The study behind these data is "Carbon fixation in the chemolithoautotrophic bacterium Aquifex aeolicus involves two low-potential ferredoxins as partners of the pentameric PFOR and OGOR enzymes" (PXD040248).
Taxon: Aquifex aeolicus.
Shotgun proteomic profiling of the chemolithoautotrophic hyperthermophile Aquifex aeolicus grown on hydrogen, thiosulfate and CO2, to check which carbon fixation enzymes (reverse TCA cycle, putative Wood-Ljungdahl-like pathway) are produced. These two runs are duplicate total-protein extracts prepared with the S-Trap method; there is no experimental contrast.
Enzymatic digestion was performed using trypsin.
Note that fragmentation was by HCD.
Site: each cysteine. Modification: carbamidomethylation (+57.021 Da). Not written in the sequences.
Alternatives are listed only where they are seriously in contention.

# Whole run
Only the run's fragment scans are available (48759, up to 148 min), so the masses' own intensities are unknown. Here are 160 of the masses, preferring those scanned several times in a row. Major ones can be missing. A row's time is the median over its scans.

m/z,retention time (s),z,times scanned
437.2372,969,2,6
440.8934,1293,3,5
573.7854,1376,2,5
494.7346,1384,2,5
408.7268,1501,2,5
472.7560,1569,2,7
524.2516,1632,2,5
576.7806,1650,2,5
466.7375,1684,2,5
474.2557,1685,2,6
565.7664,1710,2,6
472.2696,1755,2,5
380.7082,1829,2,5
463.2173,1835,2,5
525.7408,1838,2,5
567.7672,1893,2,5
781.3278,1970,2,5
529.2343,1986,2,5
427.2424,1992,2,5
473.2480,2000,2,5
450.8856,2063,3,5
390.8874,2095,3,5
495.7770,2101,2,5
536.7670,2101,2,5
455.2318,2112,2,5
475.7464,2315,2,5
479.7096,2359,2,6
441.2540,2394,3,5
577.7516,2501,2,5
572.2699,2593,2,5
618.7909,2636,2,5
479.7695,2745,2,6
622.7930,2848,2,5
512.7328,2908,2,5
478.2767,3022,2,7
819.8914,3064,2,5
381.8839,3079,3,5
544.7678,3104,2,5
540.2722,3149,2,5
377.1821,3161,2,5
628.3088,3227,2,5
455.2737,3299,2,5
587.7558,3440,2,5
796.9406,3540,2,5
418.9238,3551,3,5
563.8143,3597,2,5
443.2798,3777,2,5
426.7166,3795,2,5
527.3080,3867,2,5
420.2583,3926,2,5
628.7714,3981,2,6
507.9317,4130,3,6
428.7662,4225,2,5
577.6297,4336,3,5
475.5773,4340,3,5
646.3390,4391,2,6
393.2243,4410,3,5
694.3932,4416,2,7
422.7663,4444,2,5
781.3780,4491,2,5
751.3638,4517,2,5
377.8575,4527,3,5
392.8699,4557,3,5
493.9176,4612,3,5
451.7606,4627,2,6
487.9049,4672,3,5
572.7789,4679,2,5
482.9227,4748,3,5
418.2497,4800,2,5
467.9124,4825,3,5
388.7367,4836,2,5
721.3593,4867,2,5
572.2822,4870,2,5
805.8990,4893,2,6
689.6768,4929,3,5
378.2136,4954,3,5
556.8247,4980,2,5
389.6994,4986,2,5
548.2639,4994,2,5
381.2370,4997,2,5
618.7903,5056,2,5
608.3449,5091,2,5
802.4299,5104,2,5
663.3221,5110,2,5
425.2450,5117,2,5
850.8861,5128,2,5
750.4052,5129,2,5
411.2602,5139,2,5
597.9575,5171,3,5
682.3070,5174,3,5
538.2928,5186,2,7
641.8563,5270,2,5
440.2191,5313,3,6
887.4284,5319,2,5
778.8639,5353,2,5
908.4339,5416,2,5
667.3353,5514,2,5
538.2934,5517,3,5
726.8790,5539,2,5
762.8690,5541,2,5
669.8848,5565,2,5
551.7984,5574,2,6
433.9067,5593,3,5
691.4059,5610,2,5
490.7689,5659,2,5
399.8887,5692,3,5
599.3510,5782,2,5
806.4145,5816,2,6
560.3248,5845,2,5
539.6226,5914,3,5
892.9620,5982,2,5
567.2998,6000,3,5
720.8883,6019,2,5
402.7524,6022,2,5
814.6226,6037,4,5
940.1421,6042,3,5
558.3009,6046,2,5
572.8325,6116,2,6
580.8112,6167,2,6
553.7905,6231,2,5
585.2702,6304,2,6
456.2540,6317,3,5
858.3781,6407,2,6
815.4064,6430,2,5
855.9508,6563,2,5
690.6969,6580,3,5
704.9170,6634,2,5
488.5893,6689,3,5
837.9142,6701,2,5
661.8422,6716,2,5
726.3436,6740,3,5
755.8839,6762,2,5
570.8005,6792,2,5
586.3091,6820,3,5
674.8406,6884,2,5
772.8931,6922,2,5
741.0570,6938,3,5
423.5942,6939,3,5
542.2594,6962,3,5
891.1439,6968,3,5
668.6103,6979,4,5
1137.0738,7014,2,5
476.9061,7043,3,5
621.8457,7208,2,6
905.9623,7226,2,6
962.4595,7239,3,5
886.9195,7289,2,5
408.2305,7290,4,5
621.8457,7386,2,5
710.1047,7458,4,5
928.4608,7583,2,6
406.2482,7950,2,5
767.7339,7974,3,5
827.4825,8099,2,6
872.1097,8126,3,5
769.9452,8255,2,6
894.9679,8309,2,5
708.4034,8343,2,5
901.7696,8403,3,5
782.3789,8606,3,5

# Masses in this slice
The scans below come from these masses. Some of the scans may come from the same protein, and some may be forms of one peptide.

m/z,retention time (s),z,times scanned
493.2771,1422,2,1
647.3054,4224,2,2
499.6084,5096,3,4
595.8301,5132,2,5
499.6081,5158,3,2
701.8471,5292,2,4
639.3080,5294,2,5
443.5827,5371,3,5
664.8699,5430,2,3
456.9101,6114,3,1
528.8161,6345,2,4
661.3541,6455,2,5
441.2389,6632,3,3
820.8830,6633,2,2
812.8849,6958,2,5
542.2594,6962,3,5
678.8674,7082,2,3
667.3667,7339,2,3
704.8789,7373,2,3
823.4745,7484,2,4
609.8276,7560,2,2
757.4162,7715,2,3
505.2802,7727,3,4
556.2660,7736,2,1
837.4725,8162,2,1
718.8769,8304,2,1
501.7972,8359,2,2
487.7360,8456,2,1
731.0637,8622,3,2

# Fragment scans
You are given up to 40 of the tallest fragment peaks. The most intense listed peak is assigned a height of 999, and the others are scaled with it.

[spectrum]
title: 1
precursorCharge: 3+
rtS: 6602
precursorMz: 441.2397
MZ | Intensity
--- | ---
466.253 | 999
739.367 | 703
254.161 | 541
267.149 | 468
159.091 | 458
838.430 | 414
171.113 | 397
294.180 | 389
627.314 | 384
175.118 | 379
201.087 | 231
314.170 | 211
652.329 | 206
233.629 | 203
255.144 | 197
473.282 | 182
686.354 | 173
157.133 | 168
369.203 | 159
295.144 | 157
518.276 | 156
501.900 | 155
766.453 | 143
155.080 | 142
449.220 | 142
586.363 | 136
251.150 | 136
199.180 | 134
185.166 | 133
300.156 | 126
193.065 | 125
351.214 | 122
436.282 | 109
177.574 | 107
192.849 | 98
Peaks accounted for:
155.080 → internal-PG
159.091 → Imm-W
171.113 → b(2)+
175.118 → y(1)+
201.087 → internal-EA
233.629 → y(4)++
300.156 → b(3)+
314.170 → internal-LEA
369.203 → y(3)+
449.220 → y(4)-NH3+
466.253 → y(4)+
652.329 → y(5)+
739.367 → y(6)+
838.430 → y(7)+
Interpretation: GLEAIVSWPGHR
Est. probability: 0.99
From: Ferredoxin oxidoreductase alpha subunit (forA2, O67229)

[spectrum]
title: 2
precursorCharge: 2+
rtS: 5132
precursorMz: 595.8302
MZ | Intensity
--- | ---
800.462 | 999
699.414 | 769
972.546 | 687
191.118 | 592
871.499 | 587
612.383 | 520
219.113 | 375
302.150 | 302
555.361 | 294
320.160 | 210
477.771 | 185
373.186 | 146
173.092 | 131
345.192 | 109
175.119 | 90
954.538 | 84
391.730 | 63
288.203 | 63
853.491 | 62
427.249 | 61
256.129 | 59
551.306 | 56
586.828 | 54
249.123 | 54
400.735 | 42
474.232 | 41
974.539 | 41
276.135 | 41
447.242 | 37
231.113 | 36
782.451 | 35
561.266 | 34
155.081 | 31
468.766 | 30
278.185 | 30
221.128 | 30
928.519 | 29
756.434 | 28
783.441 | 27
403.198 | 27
Peaks accounted for:
155.081 → internal-GP
173.092 → internal-TA
175.119 → y(1)+
191.118 → a(2)+
219.113 → b(2)+
221.128 → internal-FT-CO
231.113 → internal-FT-H2O
249.123 → internal-FT
288.203 → y(2)+
302.150 → b(3)-H2O+
320.160 → b(3)+
373.186 → b(4)-H2O+
391.730 → y(8)-H2O++
400.735 → y(8)++
427.249 → y(9)-H2O++
474.232 → b(5)-H2O+
477.771 → y(10)-H2O++
551.306 → y(11)-H2O++
555.361 → y(5)+
561.266 → b(6)-H2O+
586.828 → precursor-H2O++
612.383 → y(6)+
699.414 → y(7)+
782.451 → y(8)-H2O+
783.441 → y(8)-NH3+
800.462 → y(8)+
853.491 → y(9)-H2O+
871.499 → y(9)+
954.538 → y(10)-H2O+
972.546 → y(10)+
Interpretation: AFTATSGPGLLR
Est. probability: 0.99
From: Ferredoxin oxidoreductase alpha subunit (forA2, O67229)

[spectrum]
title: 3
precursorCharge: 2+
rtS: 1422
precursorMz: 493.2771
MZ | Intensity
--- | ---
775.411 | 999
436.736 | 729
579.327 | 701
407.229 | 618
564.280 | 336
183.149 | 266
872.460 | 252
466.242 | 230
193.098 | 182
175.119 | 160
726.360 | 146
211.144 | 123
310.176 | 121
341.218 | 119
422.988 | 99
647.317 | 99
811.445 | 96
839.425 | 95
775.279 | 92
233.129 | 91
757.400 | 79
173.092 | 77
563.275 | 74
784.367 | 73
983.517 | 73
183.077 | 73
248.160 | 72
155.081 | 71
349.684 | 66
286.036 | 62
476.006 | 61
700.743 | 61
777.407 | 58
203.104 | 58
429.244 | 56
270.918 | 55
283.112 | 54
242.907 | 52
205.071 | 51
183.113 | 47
Peaks accounted for:
183.149 → a(2)+
211.144 → b(2)+
310.176 → y(2)+
407.229 → y(3)+
436.736 → y(7)++
466.242 → internal-PPRD
579.327 → b(5)+
726.360 → internal-PPRDPY
757.400 → y(6)-H2O+
775.411 → y(6)+
872.460 → y(7)+
Interpretation: LPPRDPYK
Est. probability: 0.99
From: Ferredoxin oxidoreductase alpha subunit (forA2, O67229)

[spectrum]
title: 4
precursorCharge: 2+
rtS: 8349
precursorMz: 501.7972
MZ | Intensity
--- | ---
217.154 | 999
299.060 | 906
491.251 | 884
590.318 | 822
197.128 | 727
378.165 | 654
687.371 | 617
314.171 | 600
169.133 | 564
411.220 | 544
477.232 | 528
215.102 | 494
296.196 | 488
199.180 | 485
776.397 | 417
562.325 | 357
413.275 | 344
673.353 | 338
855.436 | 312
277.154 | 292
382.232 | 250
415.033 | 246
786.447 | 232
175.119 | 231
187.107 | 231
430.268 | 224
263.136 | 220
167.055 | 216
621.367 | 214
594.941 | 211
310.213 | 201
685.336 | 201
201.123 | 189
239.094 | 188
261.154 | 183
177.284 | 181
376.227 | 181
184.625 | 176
Peaks accounted for:
187.107 → a(2)+
215.102 → b(2)+
217.154 → y(2)+
296.196 → internal-PVV
310.213 → internal-LPV
314.171 → b(3)+
378.165 → internal-DVY
413.275 → y(4)+
477.232 → b(4)+
491.251 → internal-DVYL
562.325 → a(5)+
590.318 → b(5)+
687.371 → b(6)+
Interpretation: VDVYLPVVV
Est. probability: 0.99
From: Ferredoxin oxidoreductase alpha subunit (forA2, O67229)

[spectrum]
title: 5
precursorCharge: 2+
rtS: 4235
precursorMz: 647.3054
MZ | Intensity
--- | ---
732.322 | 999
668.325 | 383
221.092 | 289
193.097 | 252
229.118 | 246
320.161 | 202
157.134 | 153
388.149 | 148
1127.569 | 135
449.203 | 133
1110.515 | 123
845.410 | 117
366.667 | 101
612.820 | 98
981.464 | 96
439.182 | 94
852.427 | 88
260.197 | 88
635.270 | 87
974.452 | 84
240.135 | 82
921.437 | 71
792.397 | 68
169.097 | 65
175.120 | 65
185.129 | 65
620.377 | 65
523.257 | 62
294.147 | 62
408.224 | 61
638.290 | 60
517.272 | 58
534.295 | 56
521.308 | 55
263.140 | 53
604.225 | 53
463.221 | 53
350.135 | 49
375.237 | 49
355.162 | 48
Peaks accounted for:
193.097 → a(2)+
221.092 → b(2)+
229.118 → internal-VE
263.140 → internal-YV
294.147 → y(2)+
320.161 → b(3)+
366.667 → y(6)++
439.182 → internal-PPED
449.203 → b(4)+
635.270 → y(5)+
668.325 → y(6)-CH4SO+
732.322 → y(6)+
845.410 → y(7)+
974.452 → y(8)+
Interpretation: GYVELPPEDM(ox)K
Est. probability: 0.99
From: Ferredoxin oxidoreductase alpha subunit (forA2, O67229)

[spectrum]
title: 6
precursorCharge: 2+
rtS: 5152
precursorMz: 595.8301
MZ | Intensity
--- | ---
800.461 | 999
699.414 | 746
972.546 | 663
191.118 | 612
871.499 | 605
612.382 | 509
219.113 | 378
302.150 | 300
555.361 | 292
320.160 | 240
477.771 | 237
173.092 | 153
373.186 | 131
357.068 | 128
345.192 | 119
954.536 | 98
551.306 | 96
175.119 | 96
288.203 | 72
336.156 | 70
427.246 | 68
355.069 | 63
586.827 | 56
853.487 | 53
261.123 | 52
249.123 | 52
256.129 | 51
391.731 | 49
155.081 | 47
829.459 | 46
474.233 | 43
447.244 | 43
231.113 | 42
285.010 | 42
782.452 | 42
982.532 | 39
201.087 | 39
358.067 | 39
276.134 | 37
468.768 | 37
Same precursor as scan 2 and at about the same time. The peaks in common include that scan's y(1)+, y(2)+, y(5)+, y(6)+, y(7)+, y(8)+, y(9)+ and y(10)+.
Peaks accounted for:
155.081 → internal-GP
173.092 → internal-TA
175.119 → y(1)+
191.118 → a(2)+
219.113 → b(2)+
231.113 → internal-FT-H2O
249.123 → internal-FT
288.203 → y(2)+
302.150 → b(3)-H2O+
320.160 → b(3)+
373.186 → b(4)-H2O+
391.731 → y(8)-H2O++
427.246 → y(9)-H2O++
474.233 → b(5)-H2O+
477.771 → y(10)-H2O++
551.306 → y(11)-H2O++
555.361 → y(5)+
586.827 → precursor-H2O++
612.382 → y(6)+
699.414 → y(7)+
782.452 → y(8)-H2O+
800.461 → y(8)+
853.487 → y(9)-H2O+
871.499 → y(9)+
954.536 → y(10)-H2O+
972.546 → y(10)+
Interpretation: AFTATSGPGLLR
Est. probability: 0.99
From: Ferredoxin oxidoreductase alpha subunit (forA2, O67229)

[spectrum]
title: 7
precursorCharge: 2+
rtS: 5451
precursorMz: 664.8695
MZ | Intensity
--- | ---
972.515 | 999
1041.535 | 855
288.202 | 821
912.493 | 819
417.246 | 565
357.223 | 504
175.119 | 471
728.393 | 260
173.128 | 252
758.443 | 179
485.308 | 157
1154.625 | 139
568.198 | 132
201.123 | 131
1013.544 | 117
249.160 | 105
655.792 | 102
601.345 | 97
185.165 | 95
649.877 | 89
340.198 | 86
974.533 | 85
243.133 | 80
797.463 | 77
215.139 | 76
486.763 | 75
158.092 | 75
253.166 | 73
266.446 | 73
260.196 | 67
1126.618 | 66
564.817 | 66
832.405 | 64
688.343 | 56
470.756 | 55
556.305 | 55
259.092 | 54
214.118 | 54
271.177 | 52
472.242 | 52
Peaks accounted for:
158.092 → y(1)-NH3+
173.128 → a(2)+
175.119 → y(1)+
201.123 → b(2)+
215.139 → internal-EI-CO
243.133 → internal-EI
271.177 → y(2)-NH3+
288.202 → y(2)+
340.198 → b(3)-NH3+
357.223 → b(3)+
417.246 → y(3)+
486.763 → y(8)++
564.817 → y(9)++
601.345 → b(5)+
728.393 → y(6)+
797.463 → b(7)+
912.493 → b(8)+
972.515 → y(8)+
1013.544 → a(9)+
1041.535 → b(9)+
1126.618 → a(10)+
1154.625 → b(10)+
Interpretation: SLRPFPVDEIR
Est. probability: 0.99
From: Ferredoxin oxidoreductase alpha subunit (forA2, O67229)

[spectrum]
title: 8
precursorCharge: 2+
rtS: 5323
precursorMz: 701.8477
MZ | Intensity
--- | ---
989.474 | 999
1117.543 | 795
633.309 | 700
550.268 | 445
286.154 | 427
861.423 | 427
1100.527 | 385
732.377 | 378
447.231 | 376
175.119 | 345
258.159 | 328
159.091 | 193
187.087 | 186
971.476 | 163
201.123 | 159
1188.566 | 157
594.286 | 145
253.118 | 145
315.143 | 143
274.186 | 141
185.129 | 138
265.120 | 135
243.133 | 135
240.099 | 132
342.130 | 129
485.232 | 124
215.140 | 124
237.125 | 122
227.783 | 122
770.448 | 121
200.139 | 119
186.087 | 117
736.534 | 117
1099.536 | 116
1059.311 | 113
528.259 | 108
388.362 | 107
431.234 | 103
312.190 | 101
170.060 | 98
Peaks accounted for:
159.091 → Imm-W
175.119 → y(1)+
186.087 → internal-AN
258.159 → a(2)+
286.154 → b(2)+
315.143 → internal-WQ
447.231 → y(4)+
485.232 → internal-QQEV
550.268 → y(9)-H2O++
633.309 → y(5)+
732.377 → y(6)+
861.423 → y(7)+
971.476 → y(8)-H2O+
989.474 → y(8)+
1099.536 → y(9)-H2O+
1117.543 → y(9)+
Interpretation: VWQQEVWSANR
Est. probability: 0.98
From: Ferredoxin oxidoreductase alpha subunit (forA2, O67229)

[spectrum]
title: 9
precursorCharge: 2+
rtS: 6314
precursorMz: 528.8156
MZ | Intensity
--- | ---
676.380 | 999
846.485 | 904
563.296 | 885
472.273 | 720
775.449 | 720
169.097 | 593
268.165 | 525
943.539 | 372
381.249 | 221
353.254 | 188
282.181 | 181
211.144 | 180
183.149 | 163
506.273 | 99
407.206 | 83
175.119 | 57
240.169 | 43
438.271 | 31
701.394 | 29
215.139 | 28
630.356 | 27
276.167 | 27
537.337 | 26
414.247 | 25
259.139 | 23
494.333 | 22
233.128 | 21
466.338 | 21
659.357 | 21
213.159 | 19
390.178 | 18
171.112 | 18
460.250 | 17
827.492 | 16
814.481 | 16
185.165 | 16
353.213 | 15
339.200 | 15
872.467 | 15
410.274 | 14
Peaks accounted for:
169.097 → internal-PA
171.112 → internal-AV
175.119 → y(1)+
183.149 → a(2)+
185.165 → internal-VL-CO
211.144 → b(2)+
213.159 → internal-VL
259.139 → y(2)-NH3+
268.165 → internal-PAV
276.167 → y(2)+
282.181 → b(3)+
353.254 → a(4)+
381.249 → b(4)+
390.178 → y(3)-NH3+
407.206 → y(3)+
438.271 → internal-PAVLG
466.338 → a(5)+
472.273 → y(9)++
494.333 → b(5)+
506.273 → y(4)+
537.337 → internal-PAVLGV
563.296 → y(5)+
659.357 → y(6)-NH3+
676.380 → y(6)+
775.449 → y(7)+
846.485 → y(8)+
943.539 → y(9)+
Interpretation: IPAVLGVMTR
Est. probability: 0.99
From: Ferredoxin oxidoreductase alpha subunit (forA2, O67229)

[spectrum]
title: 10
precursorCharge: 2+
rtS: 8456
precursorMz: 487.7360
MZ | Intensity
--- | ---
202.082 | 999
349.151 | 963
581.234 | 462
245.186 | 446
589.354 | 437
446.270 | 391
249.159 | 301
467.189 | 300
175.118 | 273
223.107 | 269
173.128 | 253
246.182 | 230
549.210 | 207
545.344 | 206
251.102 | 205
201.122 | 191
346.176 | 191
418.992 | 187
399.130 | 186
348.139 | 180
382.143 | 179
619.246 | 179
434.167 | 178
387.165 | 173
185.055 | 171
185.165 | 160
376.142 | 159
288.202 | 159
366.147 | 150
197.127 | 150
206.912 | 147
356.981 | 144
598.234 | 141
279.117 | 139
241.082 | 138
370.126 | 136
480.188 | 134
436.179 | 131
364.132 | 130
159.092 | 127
Peaks accounted for:
185.055 → b(2)-NH3+
202.082 → b(2)+
245.186 → y(2)+
348.139 → internal-FMS-H2O
349.151 → b(3)+
364.132 → internal-MSY-H2O
366.147 → internal-FMS
382.143 → internal-MSY
480.188 → b(4)+
549.210 → b(5)-H2O+
Interpretation: SNFMSYLI
Est. probability: 0.90
From: Ferredoxin oxidoreductase alpha subunit (forA2, O67229)

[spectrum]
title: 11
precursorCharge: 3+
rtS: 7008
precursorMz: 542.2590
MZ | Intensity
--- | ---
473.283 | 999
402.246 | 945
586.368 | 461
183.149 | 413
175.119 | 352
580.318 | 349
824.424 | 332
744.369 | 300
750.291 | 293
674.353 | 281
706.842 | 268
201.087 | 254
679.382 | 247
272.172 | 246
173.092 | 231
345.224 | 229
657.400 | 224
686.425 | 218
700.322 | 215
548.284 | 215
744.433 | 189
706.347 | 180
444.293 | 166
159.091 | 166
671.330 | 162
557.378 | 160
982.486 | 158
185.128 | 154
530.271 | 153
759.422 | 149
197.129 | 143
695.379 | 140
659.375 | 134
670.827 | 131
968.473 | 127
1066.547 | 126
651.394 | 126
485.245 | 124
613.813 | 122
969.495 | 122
Peaks accounted for:
173.092 → a(2)+
175.119 → y(1)+
185.128 → internal-AI
201.087 → b(2)+
345.224 → y(3)+
402.246 → y(4)+
473.283 → y(5)+
586.368 → y(6)+
657.400 → y(7)+
744.433 → y(8)+
750.291 → b(7)+
Interpretation: AEEEYGAMSAIAGAVR
Est. probability: 0.99
From: Ferredoxin oxidoreductase alpha subunit (forA2, O67229)

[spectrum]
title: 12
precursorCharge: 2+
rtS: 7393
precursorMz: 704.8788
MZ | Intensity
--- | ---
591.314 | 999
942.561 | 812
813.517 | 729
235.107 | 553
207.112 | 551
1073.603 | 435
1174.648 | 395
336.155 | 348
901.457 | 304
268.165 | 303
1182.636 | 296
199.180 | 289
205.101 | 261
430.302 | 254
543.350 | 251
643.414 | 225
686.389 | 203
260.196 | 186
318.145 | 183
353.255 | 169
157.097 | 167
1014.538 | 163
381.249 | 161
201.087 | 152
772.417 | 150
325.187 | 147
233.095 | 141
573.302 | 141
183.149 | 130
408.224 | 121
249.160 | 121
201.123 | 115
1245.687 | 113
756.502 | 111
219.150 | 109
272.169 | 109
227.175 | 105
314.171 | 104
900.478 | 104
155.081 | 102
Peaks accounted for:
157.097 → internal-VG
199.180 → internal-LI-CO
205.101 → internal-TM-CO
207.112 → a(2)+
227.175 → internal-LI
233.095 → internal-TM
235.107 → b(2)+
260.196 → y(2)+
318.145 → b(3)-H2O+
336.155 → b(3)+
430.302 → y(4)+
643.414 → y(6)+
756.502 → y(7)+
813.517 → y(8)+
942.561 → y(9)+
1073.603 → y(10)+
1174.648 → y(11)+
1245.687 → y(12)+
Interpretation: YATMEGLNVGLIK
Est. probability: 0.99
From: Ferredoxin oxidoreductase alpha subunit (forA2, O67229)

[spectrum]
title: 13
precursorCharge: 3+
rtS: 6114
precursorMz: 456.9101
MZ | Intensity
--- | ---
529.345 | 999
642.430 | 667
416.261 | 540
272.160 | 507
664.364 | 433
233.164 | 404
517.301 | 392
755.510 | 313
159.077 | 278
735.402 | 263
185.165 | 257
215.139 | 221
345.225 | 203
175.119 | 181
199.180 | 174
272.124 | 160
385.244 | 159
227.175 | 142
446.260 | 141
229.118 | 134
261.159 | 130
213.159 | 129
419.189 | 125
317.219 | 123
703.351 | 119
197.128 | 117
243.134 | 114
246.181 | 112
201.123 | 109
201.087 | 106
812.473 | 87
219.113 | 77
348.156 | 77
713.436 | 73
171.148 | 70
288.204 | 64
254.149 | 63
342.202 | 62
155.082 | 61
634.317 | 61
Peaks accounted for:
233.164 → a(2)+
246.181 → y(2)+
261.159 → b(2)+
272.124 → internal-AEA
317.219 → y(3)+
348.156 → internal-FAE
419.189 → internal-AFAE
446.260 → y(4)+
517.301 → y(5)+
634.317 → b(6)+
664.364 → y(6)+
735.402 → y(7)+
Interpretation: FITGSQAFAEAVK
Est. probability: 0.99
From: Ferredoxin oxidoreductase alpha subunit (forA2, O67229)
Apparently also in the isolation window: SALLLAGLR (2+, m/z 457.30): b(2)+ 159.077, y(1)+ 175.119, b(3)+ 272.160, y(2)+ 288.204, y(3)+ 345.225, b(4)+ 385.244, y(4)+ 416.261, y(5)+ 529.345, y(6)+ 642.430, y(7)+ 755.510

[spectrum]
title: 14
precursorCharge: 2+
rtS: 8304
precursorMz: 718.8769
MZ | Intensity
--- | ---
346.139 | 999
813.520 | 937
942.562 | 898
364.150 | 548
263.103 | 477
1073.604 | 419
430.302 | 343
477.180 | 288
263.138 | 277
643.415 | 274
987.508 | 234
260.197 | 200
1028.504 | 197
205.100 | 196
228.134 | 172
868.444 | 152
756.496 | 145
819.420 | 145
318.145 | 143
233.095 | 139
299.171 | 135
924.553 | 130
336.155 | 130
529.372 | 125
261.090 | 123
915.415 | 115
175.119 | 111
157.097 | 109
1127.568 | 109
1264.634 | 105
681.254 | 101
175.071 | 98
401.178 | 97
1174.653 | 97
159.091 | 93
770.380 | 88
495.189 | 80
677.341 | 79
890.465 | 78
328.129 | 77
Against scan 12, this peptide measures about 28.00 Da heavier. Recurring here: that scan's y(2)+, y(4)+, y(6)+, y(7)+, y(8)+, y(9)+, y(10)+ and y(11)+. Moved by the same mass: scan 12's b(2)+ to 263.103, b(3)+ to 364.150.
Peaks accounted for:
157.097 → internal-VG
205.100 → internal-TM-CO
228.134 → internal-LN
233.095 → internal-TM
260.197 → y(2)+
261.090 → internal-ME
263.103 → b(2)+
336.155 → a(3)+
346.139 → b(3)-H2O+
364.150 → b(3)+
430.302 → y(4)+
477.180 → b(4)-H2O+
495.189 → b(4)+
529.372 → y(5)+
643.415 → y(6)+
681.254 → b(6)+
756.496 → y(7)+
813.520 → y(8)+
924.553 → y(9)-H2O+
942.562 → y(9)+
1073.604 → y(10)+
1174.653 → y(11)+
Interpretation: (fo)-YATMEGLNVGLIK
Est. probability: 0.90
From: Ferredoxin oxidoreductase alpha subunit (forA2, O67229)

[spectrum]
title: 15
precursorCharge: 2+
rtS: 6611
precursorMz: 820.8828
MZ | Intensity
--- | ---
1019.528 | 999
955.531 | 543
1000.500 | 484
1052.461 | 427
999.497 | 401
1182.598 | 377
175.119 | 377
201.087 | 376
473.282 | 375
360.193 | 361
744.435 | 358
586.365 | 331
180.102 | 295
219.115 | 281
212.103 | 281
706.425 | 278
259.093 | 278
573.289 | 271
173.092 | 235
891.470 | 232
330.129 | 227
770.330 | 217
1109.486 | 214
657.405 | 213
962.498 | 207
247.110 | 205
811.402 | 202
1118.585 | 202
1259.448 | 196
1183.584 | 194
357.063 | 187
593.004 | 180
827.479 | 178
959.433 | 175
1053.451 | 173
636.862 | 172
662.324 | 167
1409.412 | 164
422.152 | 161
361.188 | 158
Against scan 11, the neutral mass is about 16.00 Da heavier. Recurring here: scan 11's b(2)+, y(1)+, y(5)+, y(6)+, y(7)+ and y(8)+.
Peaks accounted for:
173.092 → a(2)+
175.119 → y(1)+
201.087 → b(2)+
330.129 → b(3)+
422.152 → internal-EEY
473.282 → y(5)+
586.365 → y(6)+
657.405 → y(7)+
744.435 → y(8)+
891.470 → y(9)+
955.531 → y(11)-CH4SO+
962.498 → y(10)+
1019.528 → y(11)+
1182.598 → y(12)+
Interpretation: AEEEYGAM(ox)SAIAGAVR
Est. probability: 0.99
From: Ferredoxin oxidoreductase alpha subunit (forA2, O67229)

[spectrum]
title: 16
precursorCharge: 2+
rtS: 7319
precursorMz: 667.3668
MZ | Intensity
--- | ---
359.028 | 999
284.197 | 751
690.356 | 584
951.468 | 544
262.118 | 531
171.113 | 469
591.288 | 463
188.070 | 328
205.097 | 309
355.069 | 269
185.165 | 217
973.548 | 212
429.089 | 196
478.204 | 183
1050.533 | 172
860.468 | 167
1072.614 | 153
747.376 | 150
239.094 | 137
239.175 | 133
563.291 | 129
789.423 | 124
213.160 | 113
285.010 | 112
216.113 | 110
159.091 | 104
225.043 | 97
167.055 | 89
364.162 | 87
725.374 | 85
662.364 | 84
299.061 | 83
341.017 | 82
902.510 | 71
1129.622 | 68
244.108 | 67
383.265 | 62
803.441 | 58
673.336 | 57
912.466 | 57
Peaks accounted for:
159.091 → Imm-W
171.113 → b(2)+
185.165 → internal-VI-CO
205.097 → y(1)+
213.160 → internal-VI
244.108 → y(2)-H2O+
262.118 → y(2)+
284.197 → b(3)+
364.162 → internal-PEH
383.265 → b(4)+
478.204 → internal-PEHN
591.288 → internal-PEHNI
690.356 → internal-PEHNIV
725.374 → y(6)+
860.468 → b(8)+
951.468 → y(8)+
973.548 → b(9)+
1050.533 → y(9)+
1072.614 → b(10)+
Interpretation: AVIVPEHNIVGW
Est. probability: 0.99
From: Ferredoxin oxidoreductase alpha subunit (forA2, O67229)

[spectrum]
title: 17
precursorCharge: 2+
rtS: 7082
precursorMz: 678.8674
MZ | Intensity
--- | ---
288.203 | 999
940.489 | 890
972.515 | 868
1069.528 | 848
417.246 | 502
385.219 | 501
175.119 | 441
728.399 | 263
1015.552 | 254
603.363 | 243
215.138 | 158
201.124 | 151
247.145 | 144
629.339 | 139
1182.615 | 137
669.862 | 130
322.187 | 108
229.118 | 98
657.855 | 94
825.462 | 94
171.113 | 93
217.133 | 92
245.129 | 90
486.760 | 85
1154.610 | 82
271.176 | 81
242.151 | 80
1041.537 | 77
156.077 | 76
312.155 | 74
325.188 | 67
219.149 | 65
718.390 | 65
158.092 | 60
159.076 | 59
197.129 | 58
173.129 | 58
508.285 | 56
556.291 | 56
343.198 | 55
Compared with scan 7, the neutral mass is about 28.00 Da heavier. The peaks in common include that scan's y(1)+, y(2)+, y(3)+, y(6)+, y(8)+ and y(8)++. Moved by the same mass: scan 7's b(2)+ to 229.118, b(3)+ to 385.219, b(5)+ to 629.339, b(7)+ to 825.462, b(8)+ to 940.489.
Peaks accounted for:
158.092 → y(1)-NH3+
175.119 → y(1)+
197.129 → internal-PV
201.124 → a(2)+
217.133 → internal-PF-CO
229.118 → b(2)+
245.129 → internal-PF
271.176 → y(2)-NH3+
288.203 → y(2)+
312.155 → internal-PVD
385.219 → b(3)+
417.246 → y(3)+
486.760 → y(8)++
629.339 → b(5)+
669.862 → precursor-H2O++
728.399 → y(6)+
825.462 → b(7)+
940.489 → b(8)+
972.515 → y(8)+
1041.537 → a(9)+
1069.528 → b(9)+
1182.615 → b(10)+
Interpretation: (fo)-SLRPFPVDEIR
Est. probability: 0.80
Alternative assignments: another sequence or form (0.20)
From: Ferredoxin oxidoreductase alpha subunit (forA2, O67229), if the peptide is right

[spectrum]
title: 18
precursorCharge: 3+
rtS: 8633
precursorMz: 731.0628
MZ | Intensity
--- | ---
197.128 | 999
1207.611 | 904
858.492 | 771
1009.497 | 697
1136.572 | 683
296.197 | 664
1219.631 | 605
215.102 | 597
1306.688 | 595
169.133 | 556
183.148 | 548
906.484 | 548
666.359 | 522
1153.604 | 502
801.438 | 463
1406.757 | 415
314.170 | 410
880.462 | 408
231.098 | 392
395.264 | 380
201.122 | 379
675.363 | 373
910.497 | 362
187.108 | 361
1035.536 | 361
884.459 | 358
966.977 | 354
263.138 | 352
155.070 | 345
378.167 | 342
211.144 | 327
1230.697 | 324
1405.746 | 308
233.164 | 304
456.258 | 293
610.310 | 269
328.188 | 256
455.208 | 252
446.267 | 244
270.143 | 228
Compared with scan 4, this peptide measures about 1188.59 Da heavier. Shared peaks include scan 4's b(2)+ and b(3)+. Moved by the same mass: scan 4's y(2)+ to 1405.746 (y(13)+ here).
Peaks accounted for:
187.108 → a(2)+
201.122 → y(2)-NH3+
215.102 → b(2)+
296.197 → internal-PVV
314.170 → b(3)+
378.167 → internal-DVY
395.264 → internal-PVVV
456.258 → y(4)+
801.438 → y(15)++
906.484 → y(8)+
1035.536 → y(9)+
1136.572 → y(10)+
1207.611 → y(11)+
1306.688 → y(12)+
1405.746 → y(13)+
1406.757 → y(13)+ M+1
Interpretation: VDVYLPVVVATEGFFVTHAK
Est. probability: 0.99
From: Ferredoxin oxidoreductase alpha subunit (forA2, O67229)

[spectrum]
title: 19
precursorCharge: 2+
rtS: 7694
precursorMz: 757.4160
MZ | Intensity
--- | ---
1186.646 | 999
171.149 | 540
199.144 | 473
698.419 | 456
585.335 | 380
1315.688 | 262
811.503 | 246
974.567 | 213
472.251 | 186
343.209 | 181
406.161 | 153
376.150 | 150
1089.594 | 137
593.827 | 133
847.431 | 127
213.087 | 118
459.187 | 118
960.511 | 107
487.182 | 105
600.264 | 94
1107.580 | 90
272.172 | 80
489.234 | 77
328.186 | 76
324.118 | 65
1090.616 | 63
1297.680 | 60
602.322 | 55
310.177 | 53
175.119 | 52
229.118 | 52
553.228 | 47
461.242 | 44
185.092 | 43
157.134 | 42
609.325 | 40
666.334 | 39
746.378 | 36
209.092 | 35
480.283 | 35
Peaks accounted for:
171.149 → a(2)+
175.119 → y(1)+
185.092 → internal-PD-CO
199.144 → b(2)+
213.087 → internal-PD
229.118 → internal-VE
272.172 → y(2)+
310.177 → b(3)-H2O+
328.186 → b(3)+
343.209 → y(3)+
376.150 → internal-PDY
472.251 → y(4)+
489.234 → internal-PDYL
585.335 → y(5)+
593.827 → y(10)++
602.322 → internal-PDYLL
698.419 → y(6)+
811.503 → y(7)+
974.567 → y(8)+
1089.594 → y(9)+
1186.646 → y(10)+
1297.680 → y(11)-H2O+
1315.688 → y(11)+
Interpretation: VVEPDYLLLEAPR
Est. probability: 0.99
From: Ferredoxin oxidoreductase alpha subunit (forA2, O67229)

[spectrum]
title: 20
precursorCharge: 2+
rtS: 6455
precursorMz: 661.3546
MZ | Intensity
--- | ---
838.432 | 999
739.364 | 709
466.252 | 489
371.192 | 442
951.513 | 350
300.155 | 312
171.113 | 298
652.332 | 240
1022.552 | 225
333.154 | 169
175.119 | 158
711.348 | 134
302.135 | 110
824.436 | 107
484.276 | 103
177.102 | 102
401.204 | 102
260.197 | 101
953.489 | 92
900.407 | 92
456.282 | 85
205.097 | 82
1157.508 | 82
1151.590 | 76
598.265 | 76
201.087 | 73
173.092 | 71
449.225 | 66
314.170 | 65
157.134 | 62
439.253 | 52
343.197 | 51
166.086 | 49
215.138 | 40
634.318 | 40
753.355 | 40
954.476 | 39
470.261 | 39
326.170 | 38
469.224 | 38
The same neutral mass as scan 1, in a different charge state, but 2 min earlier. The peaks in common include that scan's b(2)+, b(3)+, y(1)+, y(4)+, y(5)+, y(6)+ and y(7)+.
Peaks accounted for:
171.113 → b(2)+
173.092 → internal-EA-CO
175.119 → y(1)+
201.087 → internal-EA
300.155 → b(3)+
314.170 → internal-LEA
343.197 → a(4)+
371.192 → b(4)+
449.225 → y(4)-NH3+
456.282 → a(5)+
466.252 → y(4)+
484.276 → b(5)+
652.332 → y(5)+
739.364 → y(6)+
838.432 → y(7)+
951.513 → y(8)+
1022.552 → y(9)+
1151.590 → y(10)+
Interpretation: GLEAIVSWPGHR
Est. probability: 0.99
From: Ferredoxin oxidoreductase alpha subunit (forA2, O67229)

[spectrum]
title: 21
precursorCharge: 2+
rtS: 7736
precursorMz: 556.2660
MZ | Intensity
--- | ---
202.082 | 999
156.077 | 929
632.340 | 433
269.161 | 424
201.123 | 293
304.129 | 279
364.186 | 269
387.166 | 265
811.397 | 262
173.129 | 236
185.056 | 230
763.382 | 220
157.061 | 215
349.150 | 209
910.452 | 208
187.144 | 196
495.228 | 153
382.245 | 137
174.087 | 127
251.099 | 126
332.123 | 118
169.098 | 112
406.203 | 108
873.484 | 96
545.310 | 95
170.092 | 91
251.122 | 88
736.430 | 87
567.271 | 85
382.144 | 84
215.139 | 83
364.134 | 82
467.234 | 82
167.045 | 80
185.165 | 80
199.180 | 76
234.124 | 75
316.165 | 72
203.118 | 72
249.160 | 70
Compared with scan 10, the neutral mass is about 137.06 Da heavier. Shared peaks include scan 10's b(2)+ and b(3)+. Moved by the same mass: that scan's y(2)+ to 382.245 (y(3)+ here).
Peaks accounted for:
156.077 → y(1)+
174.087 → a(2)+
185.056 → b(2)-NH3+
202.082 → b(2)+
269.161 → y(2)+
332.123 → b(3)-NH3+
349.150 → b(3)+
364.134 → internal-MSY-H2O
364.186 → internal-SYL
382.144 → internal-MSY
382.245 → y(3)+
495.228 → internal-MSYL
545.310 → y(4)+
632.340 → y(5)+
763.382 → y(6)+
910.452 → y(7)+
Interpretation: SNFMSYLIH
Est. probability: 0.99
From: Ferredoxin oxidoreductase alpha subunit (forA2, O67229)

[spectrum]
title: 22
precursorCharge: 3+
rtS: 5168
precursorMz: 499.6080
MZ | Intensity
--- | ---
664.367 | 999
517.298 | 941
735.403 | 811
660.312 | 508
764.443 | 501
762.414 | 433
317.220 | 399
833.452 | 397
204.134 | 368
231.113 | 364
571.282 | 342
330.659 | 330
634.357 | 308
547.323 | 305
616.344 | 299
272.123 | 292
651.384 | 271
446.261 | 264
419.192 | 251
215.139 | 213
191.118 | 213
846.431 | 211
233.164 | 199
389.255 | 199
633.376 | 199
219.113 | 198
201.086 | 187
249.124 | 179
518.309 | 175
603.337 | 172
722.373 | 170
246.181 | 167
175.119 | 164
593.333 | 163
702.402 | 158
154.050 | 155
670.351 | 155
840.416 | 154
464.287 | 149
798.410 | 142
Compared with scan 13, the neutral mass is about 128.09 Da heavier. Shared peaks include that scan's y(2)+, y(3)+, y(4)+, y(5)+, y(6)+ and y(7)+. Shifted by that mass: scan 13's b(2)+ to 389.255 (b(3)+ here), b(6)+ to 762.414 (b(7)+ here).
Peaks accounted for:
191.118 → internal-AF-CO
201.086 → internal-AE
215.139 → internal-IT
219.113 → internal-AF
246.181 → y(2)+
272.123 → internal-AEA
317.220 → y(3)+
389.255 → b(3)+
419.192 → internal-AFAE
446.261 → y(4)+
517.298 → y(5)+
547.323 → b(5)+
616.344 → b(6)-H2O+
634.357 → b(6)+
664.367 → y(6)+
735.403 → y(7)+
762.414 → b(7)+
833.452 → b(8)+
846.431 → y(8)-NH3+
Interpretation: KFITGSQAFAEAVK
Est. probability: 0.99
From: Ferredoxin oxidoreductase alpha subunit (forA2, O67229)

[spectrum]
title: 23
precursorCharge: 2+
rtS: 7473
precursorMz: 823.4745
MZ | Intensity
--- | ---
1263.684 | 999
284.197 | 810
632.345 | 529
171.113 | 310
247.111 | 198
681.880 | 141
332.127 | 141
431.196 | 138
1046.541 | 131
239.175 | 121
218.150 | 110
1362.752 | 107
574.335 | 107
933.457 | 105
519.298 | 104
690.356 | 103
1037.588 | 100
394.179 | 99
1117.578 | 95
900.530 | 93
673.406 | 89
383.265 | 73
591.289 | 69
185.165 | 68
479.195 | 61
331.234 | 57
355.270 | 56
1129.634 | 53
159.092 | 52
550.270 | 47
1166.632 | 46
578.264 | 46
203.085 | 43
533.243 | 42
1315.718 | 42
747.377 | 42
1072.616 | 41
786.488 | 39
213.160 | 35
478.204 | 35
Relative to scan 16, the neutral mass is about 312.22 Da heavier. The peaks in common include that scan's b(2)+, b(3)+, b(4)+ and b(10)+. Shifted by that mass: that scan's y(2)+ to 574.335 (y(5)+ here), y(6)+ to 1037.588 (y(9)+ here), y(8)+ to 1263.684 (y(11)+ here), y(9)+ to 1362.752 (y(12)+ here).
Peaks accounted for:
159.092 → Imm-W
171.113 → b(2)+
185.165 → internal-VI-CO
213.160 → internal-VI
218.150 → y(2)+
284.197 → b(3)+
331.234 → y(3)+
355.270 → a(4)+
383.265 → b(4)+
478.204 → internal-PEHN
519.298 → y(9)++
574.335 → y(5)+
591.289 → internal-PEHNI
632.345 → y(11)++
673.406 → y(6)+
681.880 → y(12)++
690.356 → internal-PEHNIV
786.488 → y(7)+
900.530 → y(8)+
1037.588 → y(9)+
1072.616 → b(10)+
1129.634 → b(11)+
1166.632 → y(10)+
1263.684 → y(11)+
1315.718 → b(12)+
1362.752 → y(12)+
Interpretation: AVIVPEHNIVGWLAK
Est. probability: 0.99
From: Ferredoxin oxidoreductase alpha subunit (forA2, O67229)

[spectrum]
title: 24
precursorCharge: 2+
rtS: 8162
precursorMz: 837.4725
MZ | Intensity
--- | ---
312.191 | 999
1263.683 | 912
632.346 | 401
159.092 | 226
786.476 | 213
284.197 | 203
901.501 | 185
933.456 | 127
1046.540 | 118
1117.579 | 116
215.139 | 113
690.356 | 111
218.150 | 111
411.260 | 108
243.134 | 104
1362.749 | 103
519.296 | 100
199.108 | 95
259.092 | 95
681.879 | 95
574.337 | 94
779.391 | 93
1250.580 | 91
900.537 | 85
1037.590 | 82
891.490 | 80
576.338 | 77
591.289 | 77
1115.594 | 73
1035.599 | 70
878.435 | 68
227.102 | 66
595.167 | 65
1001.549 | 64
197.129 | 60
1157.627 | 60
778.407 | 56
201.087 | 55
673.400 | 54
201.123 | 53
Compared with scan 23, this peptide measures about 28.00 Da heavier. The peaks in common include that scan's y(7)+, y(8)+, y(9)+, y(9)++, y(11)+, y(11)++, y(12)+ and y(12)++. Shifted by that mass: that scan's b(2)+ to 199.108, b(3)+ to 312.191, b(4)+ to 411.260, b(11)+ to 1157.627.
Peaks accounted for:
159.092 → Imm-W
197.129 → internal-VP
199.108 → b(2)+
201.123 → y(2)-NH3+
218.150 → y(2)+
227.102 → internal-PE
284.197 → a(3)+
312.191 → b(3)+
411.260 → b(4)+
519.296 → y(9)++
574.337 → y(5)+
591.289 → internal-PEHNI
632.346 → y(11)++
673.400 → y(6)+
681.879 → y(12)++
690.356 → internal-PEHNIV
786.476 → y(7)+
900.537 → y(8)+
1001.549 → b(9)+
1037.590 → y(9)+
1157.627 → b(11)+
1263.683 → y(11)+
1362.749 → y(12)+
Interpretation: (fo)-AVIVPEHNIVGWLAK
Est. probability: 0.85
Alternative assignments: another sequence or form (0.15)
From: Ferredoxin oxidoreductase alpha subunit (forA2, O67229)

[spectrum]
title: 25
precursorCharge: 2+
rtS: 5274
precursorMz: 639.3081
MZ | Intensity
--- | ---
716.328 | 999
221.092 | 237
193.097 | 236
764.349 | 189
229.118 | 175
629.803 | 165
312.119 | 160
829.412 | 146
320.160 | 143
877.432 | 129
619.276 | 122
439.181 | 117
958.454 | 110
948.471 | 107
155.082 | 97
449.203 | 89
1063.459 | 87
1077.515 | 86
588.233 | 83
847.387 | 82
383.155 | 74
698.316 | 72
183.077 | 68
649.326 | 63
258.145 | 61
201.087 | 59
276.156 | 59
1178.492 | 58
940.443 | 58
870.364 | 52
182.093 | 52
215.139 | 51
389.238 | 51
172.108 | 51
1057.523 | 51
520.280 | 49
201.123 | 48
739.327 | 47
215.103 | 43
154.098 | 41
Compared with scan 5, the neutral mass is about 15.99 Da lighter. Shared peaks include scan 5's b(2)+, b(3)+ and b(4)+. Shifted by that mass: scan 5's y(5)+ to 619.276, y(6)+ to 716.328, y(7)+ to 829.412, y(8)+ to 958.454.
Peaks accounted for:
193.097 → a(2)+
201.123 → internal-VE-CO
221.092 → b(2)+
229.118 → internal-VE
320.160 → b(3)+
439.181 → internal-PPED
449.203 → b(4)+
619.276 → y(5)+
698.316 → y(6)-H2O+
716.328 → y(6)+
829.412 → y(7)+
940.443 → y(8)-H2O+
958.454 → y(8)+
1057.523 → y(9)+
Interpretation: GYVELPPEDMK
Est. probability: 0.99
From: Ferredoxin oxidoreductase alpha subunit (forA2, O67229)

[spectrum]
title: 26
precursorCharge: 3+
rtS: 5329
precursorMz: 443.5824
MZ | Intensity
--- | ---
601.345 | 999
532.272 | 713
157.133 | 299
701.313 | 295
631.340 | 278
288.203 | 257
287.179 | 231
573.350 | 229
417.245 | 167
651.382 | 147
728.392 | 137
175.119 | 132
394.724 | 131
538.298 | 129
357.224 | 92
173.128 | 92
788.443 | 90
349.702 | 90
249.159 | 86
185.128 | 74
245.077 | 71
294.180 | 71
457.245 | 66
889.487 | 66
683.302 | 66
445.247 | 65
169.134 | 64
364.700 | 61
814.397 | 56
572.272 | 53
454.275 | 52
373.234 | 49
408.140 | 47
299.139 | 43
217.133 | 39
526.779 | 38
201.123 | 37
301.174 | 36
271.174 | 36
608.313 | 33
Same neutral mass as scan 7, in a different charge state, but 2 min earlier. Recurring here: that scan's b(2)+, b(3)+, b(5)+, y(1)+, y(2)+, y(3)+ and y(6)+.
Peaks accounted for:
173.128 → a(2)+
175.119 → y(1)+
201.123 → b(2)+
245.077 → internal-DE
271.174 → y(2)-NH3+
288.203 → y(2)+
301.174 → b(5)++
349.702 → b(6)++
357.224 → b(3)+
364.700 → y(6)++
417.245 → y(3)+
454.275 → b(4)+
532.272 → y(4)+
573.350 → a(5)+
601.345 → b(5)+
631.340 → y(5)+
728.392 → y(6)+
Interpretation: SLRPFPVDEIR
Est. probability: 0.99
From: Ferredoxin oxidoreductase alpha subunit (forA2, O67229)

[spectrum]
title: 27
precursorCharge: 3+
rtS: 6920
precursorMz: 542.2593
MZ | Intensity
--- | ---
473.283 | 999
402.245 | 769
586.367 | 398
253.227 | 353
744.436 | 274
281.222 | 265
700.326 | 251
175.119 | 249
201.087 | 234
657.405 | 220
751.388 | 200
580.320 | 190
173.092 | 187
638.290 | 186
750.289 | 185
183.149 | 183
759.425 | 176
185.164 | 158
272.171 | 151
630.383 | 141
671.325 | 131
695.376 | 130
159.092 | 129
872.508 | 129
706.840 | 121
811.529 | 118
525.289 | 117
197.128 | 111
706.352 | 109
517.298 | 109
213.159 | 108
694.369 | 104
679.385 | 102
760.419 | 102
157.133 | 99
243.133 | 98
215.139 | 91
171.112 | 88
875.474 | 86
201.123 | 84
The same precursor as scan 11. Recurring here: that scan's b(2)+, b(7)+, y(1)+, y(4)+, y(5)+, y(6)+, y(7)+ and y(8)+.
Peaks accounted for:
171.112 → internal-AV
173.092 → a(2)+
175.119 → y(1)+
201.087 → b(2)+
402.245 → y(4)+
473.283 → y(5)+
586.367 → y(6)+
657.405 → y(7)+
744.436 → y(8)+
750.289 → b(7)+
875.474 → y(9)+
Interpretation: AEEEYGAMSAIAGAVR
Est. probability: 0.99
From: Ferredoxin oxidoreductase alpha subunit (forA2, O67229)
Apparently also in the isolation window: IHDNTGLLELEQIK (3+, m/z 541.63): y(4)+ 517.298, y(5)+ 630.383, b(6)+ 638.290, y(6)+ 759.425, y(7)+ 872.508

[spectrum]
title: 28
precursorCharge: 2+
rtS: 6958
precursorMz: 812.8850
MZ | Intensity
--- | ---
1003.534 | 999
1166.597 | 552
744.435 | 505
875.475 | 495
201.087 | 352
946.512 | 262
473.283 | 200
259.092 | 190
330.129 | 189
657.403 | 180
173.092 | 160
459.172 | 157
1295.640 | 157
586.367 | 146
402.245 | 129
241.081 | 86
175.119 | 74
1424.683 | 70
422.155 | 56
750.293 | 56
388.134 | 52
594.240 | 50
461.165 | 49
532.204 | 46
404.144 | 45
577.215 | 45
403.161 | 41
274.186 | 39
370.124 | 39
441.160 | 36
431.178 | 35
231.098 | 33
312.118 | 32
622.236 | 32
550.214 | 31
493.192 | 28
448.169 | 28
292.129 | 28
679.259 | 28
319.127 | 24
The same neutral mass as scan 11, in a different charge state. Recurring here: that scan's b(2)+, b(7)+, y(1)+, y(4)+, y(5)+, y(6)+, y(7)+ and y(8)+.
Peaks accounted for:
173.092 → a(2)+
175.119 → y(1)+
201.087 → b(2)+
231.098 → internal-EE-CO
241.081 → internal-EE-H2O
259.092 → internal-EE
274.186 → y(2)+
292.129 → internal-YGA
312.118 → b(3)-H2O+
330.129 → b(3)+
370.124 → internal-EEE-H2O
388.134 → internal-EEE
402.245 → y(4)+
404.144 → internal-EEY-H2O
422.155 → internal-EEY
431.178 → a(4)+
441.160 → b(4)-H2O+
459.172 → b(4)+
473.283 → y(5)+
586.367 → y(6)+
594.240 → a(5)+
622.236 → b(5)+
657.403 → y(7)+
679.259 → b(6)+
744.435 → y(8)+
750.293 → b(7)+
875.475 → y(9)+
946.512 → y(10)+
1003.534 → y(11)+
1166.597 → y(12)+
1295.640 → y(13)+
1424.683 → y(14)+
Interpretation: AEEEYGAMSAIAGAVR
Est. probability: 0.99
From: Ferredoxin oxidoreductase alpha subunit (forA2, O67229)

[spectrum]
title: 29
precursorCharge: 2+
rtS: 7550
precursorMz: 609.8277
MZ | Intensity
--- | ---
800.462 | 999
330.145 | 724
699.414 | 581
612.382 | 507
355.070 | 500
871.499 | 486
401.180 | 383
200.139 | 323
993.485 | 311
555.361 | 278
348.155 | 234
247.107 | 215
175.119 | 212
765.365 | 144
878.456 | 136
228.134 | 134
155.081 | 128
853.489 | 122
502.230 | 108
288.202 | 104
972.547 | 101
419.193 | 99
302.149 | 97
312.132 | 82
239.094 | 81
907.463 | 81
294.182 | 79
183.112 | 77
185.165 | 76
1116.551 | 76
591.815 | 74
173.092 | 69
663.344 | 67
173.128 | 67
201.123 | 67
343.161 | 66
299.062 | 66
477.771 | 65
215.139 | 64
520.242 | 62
Against scan 2, the neutral mass is about 28.00 Da heavier. Recurring here: scan 2's y(1)+, y(2)+, y(5)+, y(6)+, y(7)+, y(8)+, y(9)+ and y(10)+. Shifted by that mass: that scan's b(2)+ to 247.107, b(3)+ to 348.155.
Peaks accounted for:
155.081 → internal-GP
173.092 → internal-TA
175.119 → y(1)+
247.107 → b(2)+
288.202 → y(2)+
330.145 → b(3)-H2O+
343.161 → internal-TSGP
348.155 → b(3)+
401.180 → b(4)-H2O+
419.193 → b(4)+
477.771 → y(10)-H2O++
502.230 → b(5)-H2O+
520.242 → b(5)+
555.361 → y(5)+
612.382 → y(6)+
699.414 → y(7)+
800.462 → y(8)+
853.489 → y(9)-H2O+
871.499 → y(9)+
972.547 → y(10)+
Interpretation: (fo)-AFTATSGPGLLR
Est. probability: 0.90
From: Ferredoxin oxidoreductase alpha subunit (forA2, O67229)

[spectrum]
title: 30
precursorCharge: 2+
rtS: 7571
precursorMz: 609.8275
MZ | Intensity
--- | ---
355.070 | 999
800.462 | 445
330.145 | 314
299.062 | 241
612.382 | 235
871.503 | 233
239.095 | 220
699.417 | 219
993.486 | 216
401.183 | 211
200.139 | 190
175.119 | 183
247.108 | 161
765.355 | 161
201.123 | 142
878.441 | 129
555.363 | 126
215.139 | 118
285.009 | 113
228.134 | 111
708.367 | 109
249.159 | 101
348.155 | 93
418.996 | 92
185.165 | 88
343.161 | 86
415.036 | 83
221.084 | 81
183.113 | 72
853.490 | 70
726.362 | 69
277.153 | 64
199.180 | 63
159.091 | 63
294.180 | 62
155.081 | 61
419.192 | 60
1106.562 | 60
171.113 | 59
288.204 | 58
The same precursor as scan 29 and at about the same time. Shared peaks include scan 29's b(4)+, y(1)+, y(2)+, y(5)+, y(6)+, y(7)+, y(8)+ and y(9)+.
Peaks accounted for:
175.119 → y(1)+
247.108 → b(2)+
288.204 → y(2)+
330.145 → b(3)-H2O+
343.161 → internal-TSGP
348.155 → b(3)+
401.183 → b(4)-H2O+
419.192 → b(4)+
555.363 → y(5)+
612.382 → y(6)+
699.417 → y(7)+
800.462 → y(8)+
853.490 → y(9)-H2O+
871.503 → y(9)+
Interpretation: (fo)-AFTATSGPGLLR
Est. probability: 0.85
Alternative assignments: another sequence or form (0.15)
From: Ferredoxin oxidoreductase alpha subunit (forA2, O67229)

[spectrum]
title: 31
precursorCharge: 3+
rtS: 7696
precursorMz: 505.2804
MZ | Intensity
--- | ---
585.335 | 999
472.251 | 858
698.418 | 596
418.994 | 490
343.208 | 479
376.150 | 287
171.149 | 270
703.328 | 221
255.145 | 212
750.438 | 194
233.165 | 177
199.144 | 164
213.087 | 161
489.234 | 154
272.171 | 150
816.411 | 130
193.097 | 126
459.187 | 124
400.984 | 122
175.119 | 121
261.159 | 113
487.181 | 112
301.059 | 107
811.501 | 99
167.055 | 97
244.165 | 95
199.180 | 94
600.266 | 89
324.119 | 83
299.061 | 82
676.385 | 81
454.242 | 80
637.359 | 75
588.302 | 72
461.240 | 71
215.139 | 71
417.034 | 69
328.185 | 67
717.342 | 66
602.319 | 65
The same neutral mass as scan 19, at another charge and at about the same time. Recurring here: scan 19's b(3)+, y(1)+, y(2)+, y(3)+, y(4)+, y(5)+, y(6)+ and y(7)+.
Peaks accounted for:
171.149 → a(2)+
175.119 → y(1)+
199.144 → b(2)+
213.087 → internal-PD
255.145 → y(2)-NH3+
272.171 → y(2)+
328.185 → b(3)+
343.208 → y(3)+
376.150 → internal-PDY
454.242 → y(4)-H2O+
472.251 → y(4)+
489.234 → internal-PDYL
585.335 → y(5)+
602.319 → internal-PDYLL
698.418 → y(6)+
703.328 → b(6)+
811.501 → y(7)+
816.411 → b(7)+
Interpretation: VVEPDYLLLEAPR
Est. probability: 0.99
From: Ferredoxin oxidoreductase alpha subunit (forA2, O67229)

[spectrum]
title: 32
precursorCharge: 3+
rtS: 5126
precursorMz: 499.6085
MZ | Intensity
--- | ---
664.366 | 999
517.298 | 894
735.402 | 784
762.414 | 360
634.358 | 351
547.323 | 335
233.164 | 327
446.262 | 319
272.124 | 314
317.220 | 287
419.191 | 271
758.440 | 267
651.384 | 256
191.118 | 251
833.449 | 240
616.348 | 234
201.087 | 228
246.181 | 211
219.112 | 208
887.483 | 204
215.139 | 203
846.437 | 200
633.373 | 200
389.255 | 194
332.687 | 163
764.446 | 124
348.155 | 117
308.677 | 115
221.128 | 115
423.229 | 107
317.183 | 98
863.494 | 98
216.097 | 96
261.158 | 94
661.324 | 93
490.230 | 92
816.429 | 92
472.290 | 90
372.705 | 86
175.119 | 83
Same precursor as scan 22. The peaks in common include scan 22's b(7)+, b(8)+, y(2)+, y(3)+, y(4)+, y(5)+, y(6)+ and y(7)+.
Peaks accounted for:
191.118 → internal-AF-CO
201.087 → internal-AE
215.139 → internal-IT
216.097 → internal-SQ
219.112 → internal-AF
233.164 → internal-FI-CO
246.181 → y(2)+
261.158 → internal-FI
272.124 → internal-AEA
308.677 → b(6)-H2O++
317.220 → y(3)+
332.687 → y(6)++
348.155 → internal-FAE
372.705 → b(7)-H2O++
389.255 → b(3)+
419.191 → internal-AFAE
423.229 → y(8)-H2O++
446.262 → y(4)+
472.290 → b(4)-H2O+
517.298 → y(5)+
547.323 → b(5)+
616.348 → b(6)-H2O+
634.358 → b(6)+
664.366 → y(6)+
735.402 → y(7)+
762.414 → b(7)+
816.429 → b(8)-NH3+
833.449 → b(8)+
846.437 → y(8)-NH3+
Interpretation: KFITGSQAFAEAVK
Est. probability: 0.99
From: Ferredoxin oxidoreductase alpha subunit (forA2, O67229)

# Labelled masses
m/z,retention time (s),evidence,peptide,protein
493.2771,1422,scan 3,LPPRDPYK,forA2
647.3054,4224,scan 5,GYVELPPEDM(ox)K,forA2
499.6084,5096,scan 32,KFITGSQAFAEAVK,forA2
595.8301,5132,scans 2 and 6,AFTATSGPGLLR,forA2
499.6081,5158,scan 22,KFITGSQAFAEAVK,forA2
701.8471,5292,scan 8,VWQQEVWSANR,forA2
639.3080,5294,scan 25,GYVELPPEDMK,forA2
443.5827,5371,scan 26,SLRPFPVDEIR,forA2
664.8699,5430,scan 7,SLRPFPVDEIR,forA2
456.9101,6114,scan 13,FITGSQAFAEAVK,forA2
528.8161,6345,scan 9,IPAVLGVMTR,forA2
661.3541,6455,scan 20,GLEAIVSWPGHR,forA2
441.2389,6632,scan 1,GLEAIVSWPGHR,forA2
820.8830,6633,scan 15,AEEEYGAM(ox)SAIAGAVR,forA2
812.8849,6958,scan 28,AEEEYGAMSAIAGAVR,forA2
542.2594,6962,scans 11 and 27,AEEEYGAMSAIAGAVR,forA2
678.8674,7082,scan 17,(fo)-SLRPFPVDEIR (uncertain),"forA2, if the peptide is right"
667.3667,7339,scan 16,AVIVPEHNIVGW,forA2
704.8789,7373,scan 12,YATMEGLNVGLIK,forA2
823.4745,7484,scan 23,AVIVPEHNIVGWLAK,forA2
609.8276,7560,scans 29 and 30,(fo)-AFTATSGPGLLR,forA2
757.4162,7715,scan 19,VVEPDYLLLEAPR,forA2
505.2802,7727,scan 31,VVEPDYLLLEAPR,forA2
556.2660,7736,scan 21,SNFMSYLIH,forA2
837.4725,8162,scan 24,(fo)-AVIVPEHNIVGWLAK,forA2
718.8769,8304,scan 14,(fo)-YATMEGLNVGLIK,forA2
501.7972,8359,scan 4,VDVYLPVVV,forA2
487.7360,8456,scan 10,SNFMSYLI,forA2
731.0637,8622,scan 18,VDVYLPVVVATEGFFVTHAK,forA2

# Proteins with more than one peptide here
- Scans 1, 2, 3, 4, 5, 6, 7, 8, 9, 10, 11, 12, 13, 14, 15, 16, 18, 19, 20, 21, 22, 23, 24, 25, 26, 27, 28, 29, 30, 31 and 32: 18 peptides of Ferredoxin oxidoreductase alpha subunit (forA2, O67229). These scans cover residues 6-18, 21-34, 71-86, 91-124, 172-210, 234-242, 244-254, 295-307, 310-320 and 328-342 of its 389 residues. Scan 17 may belong here too.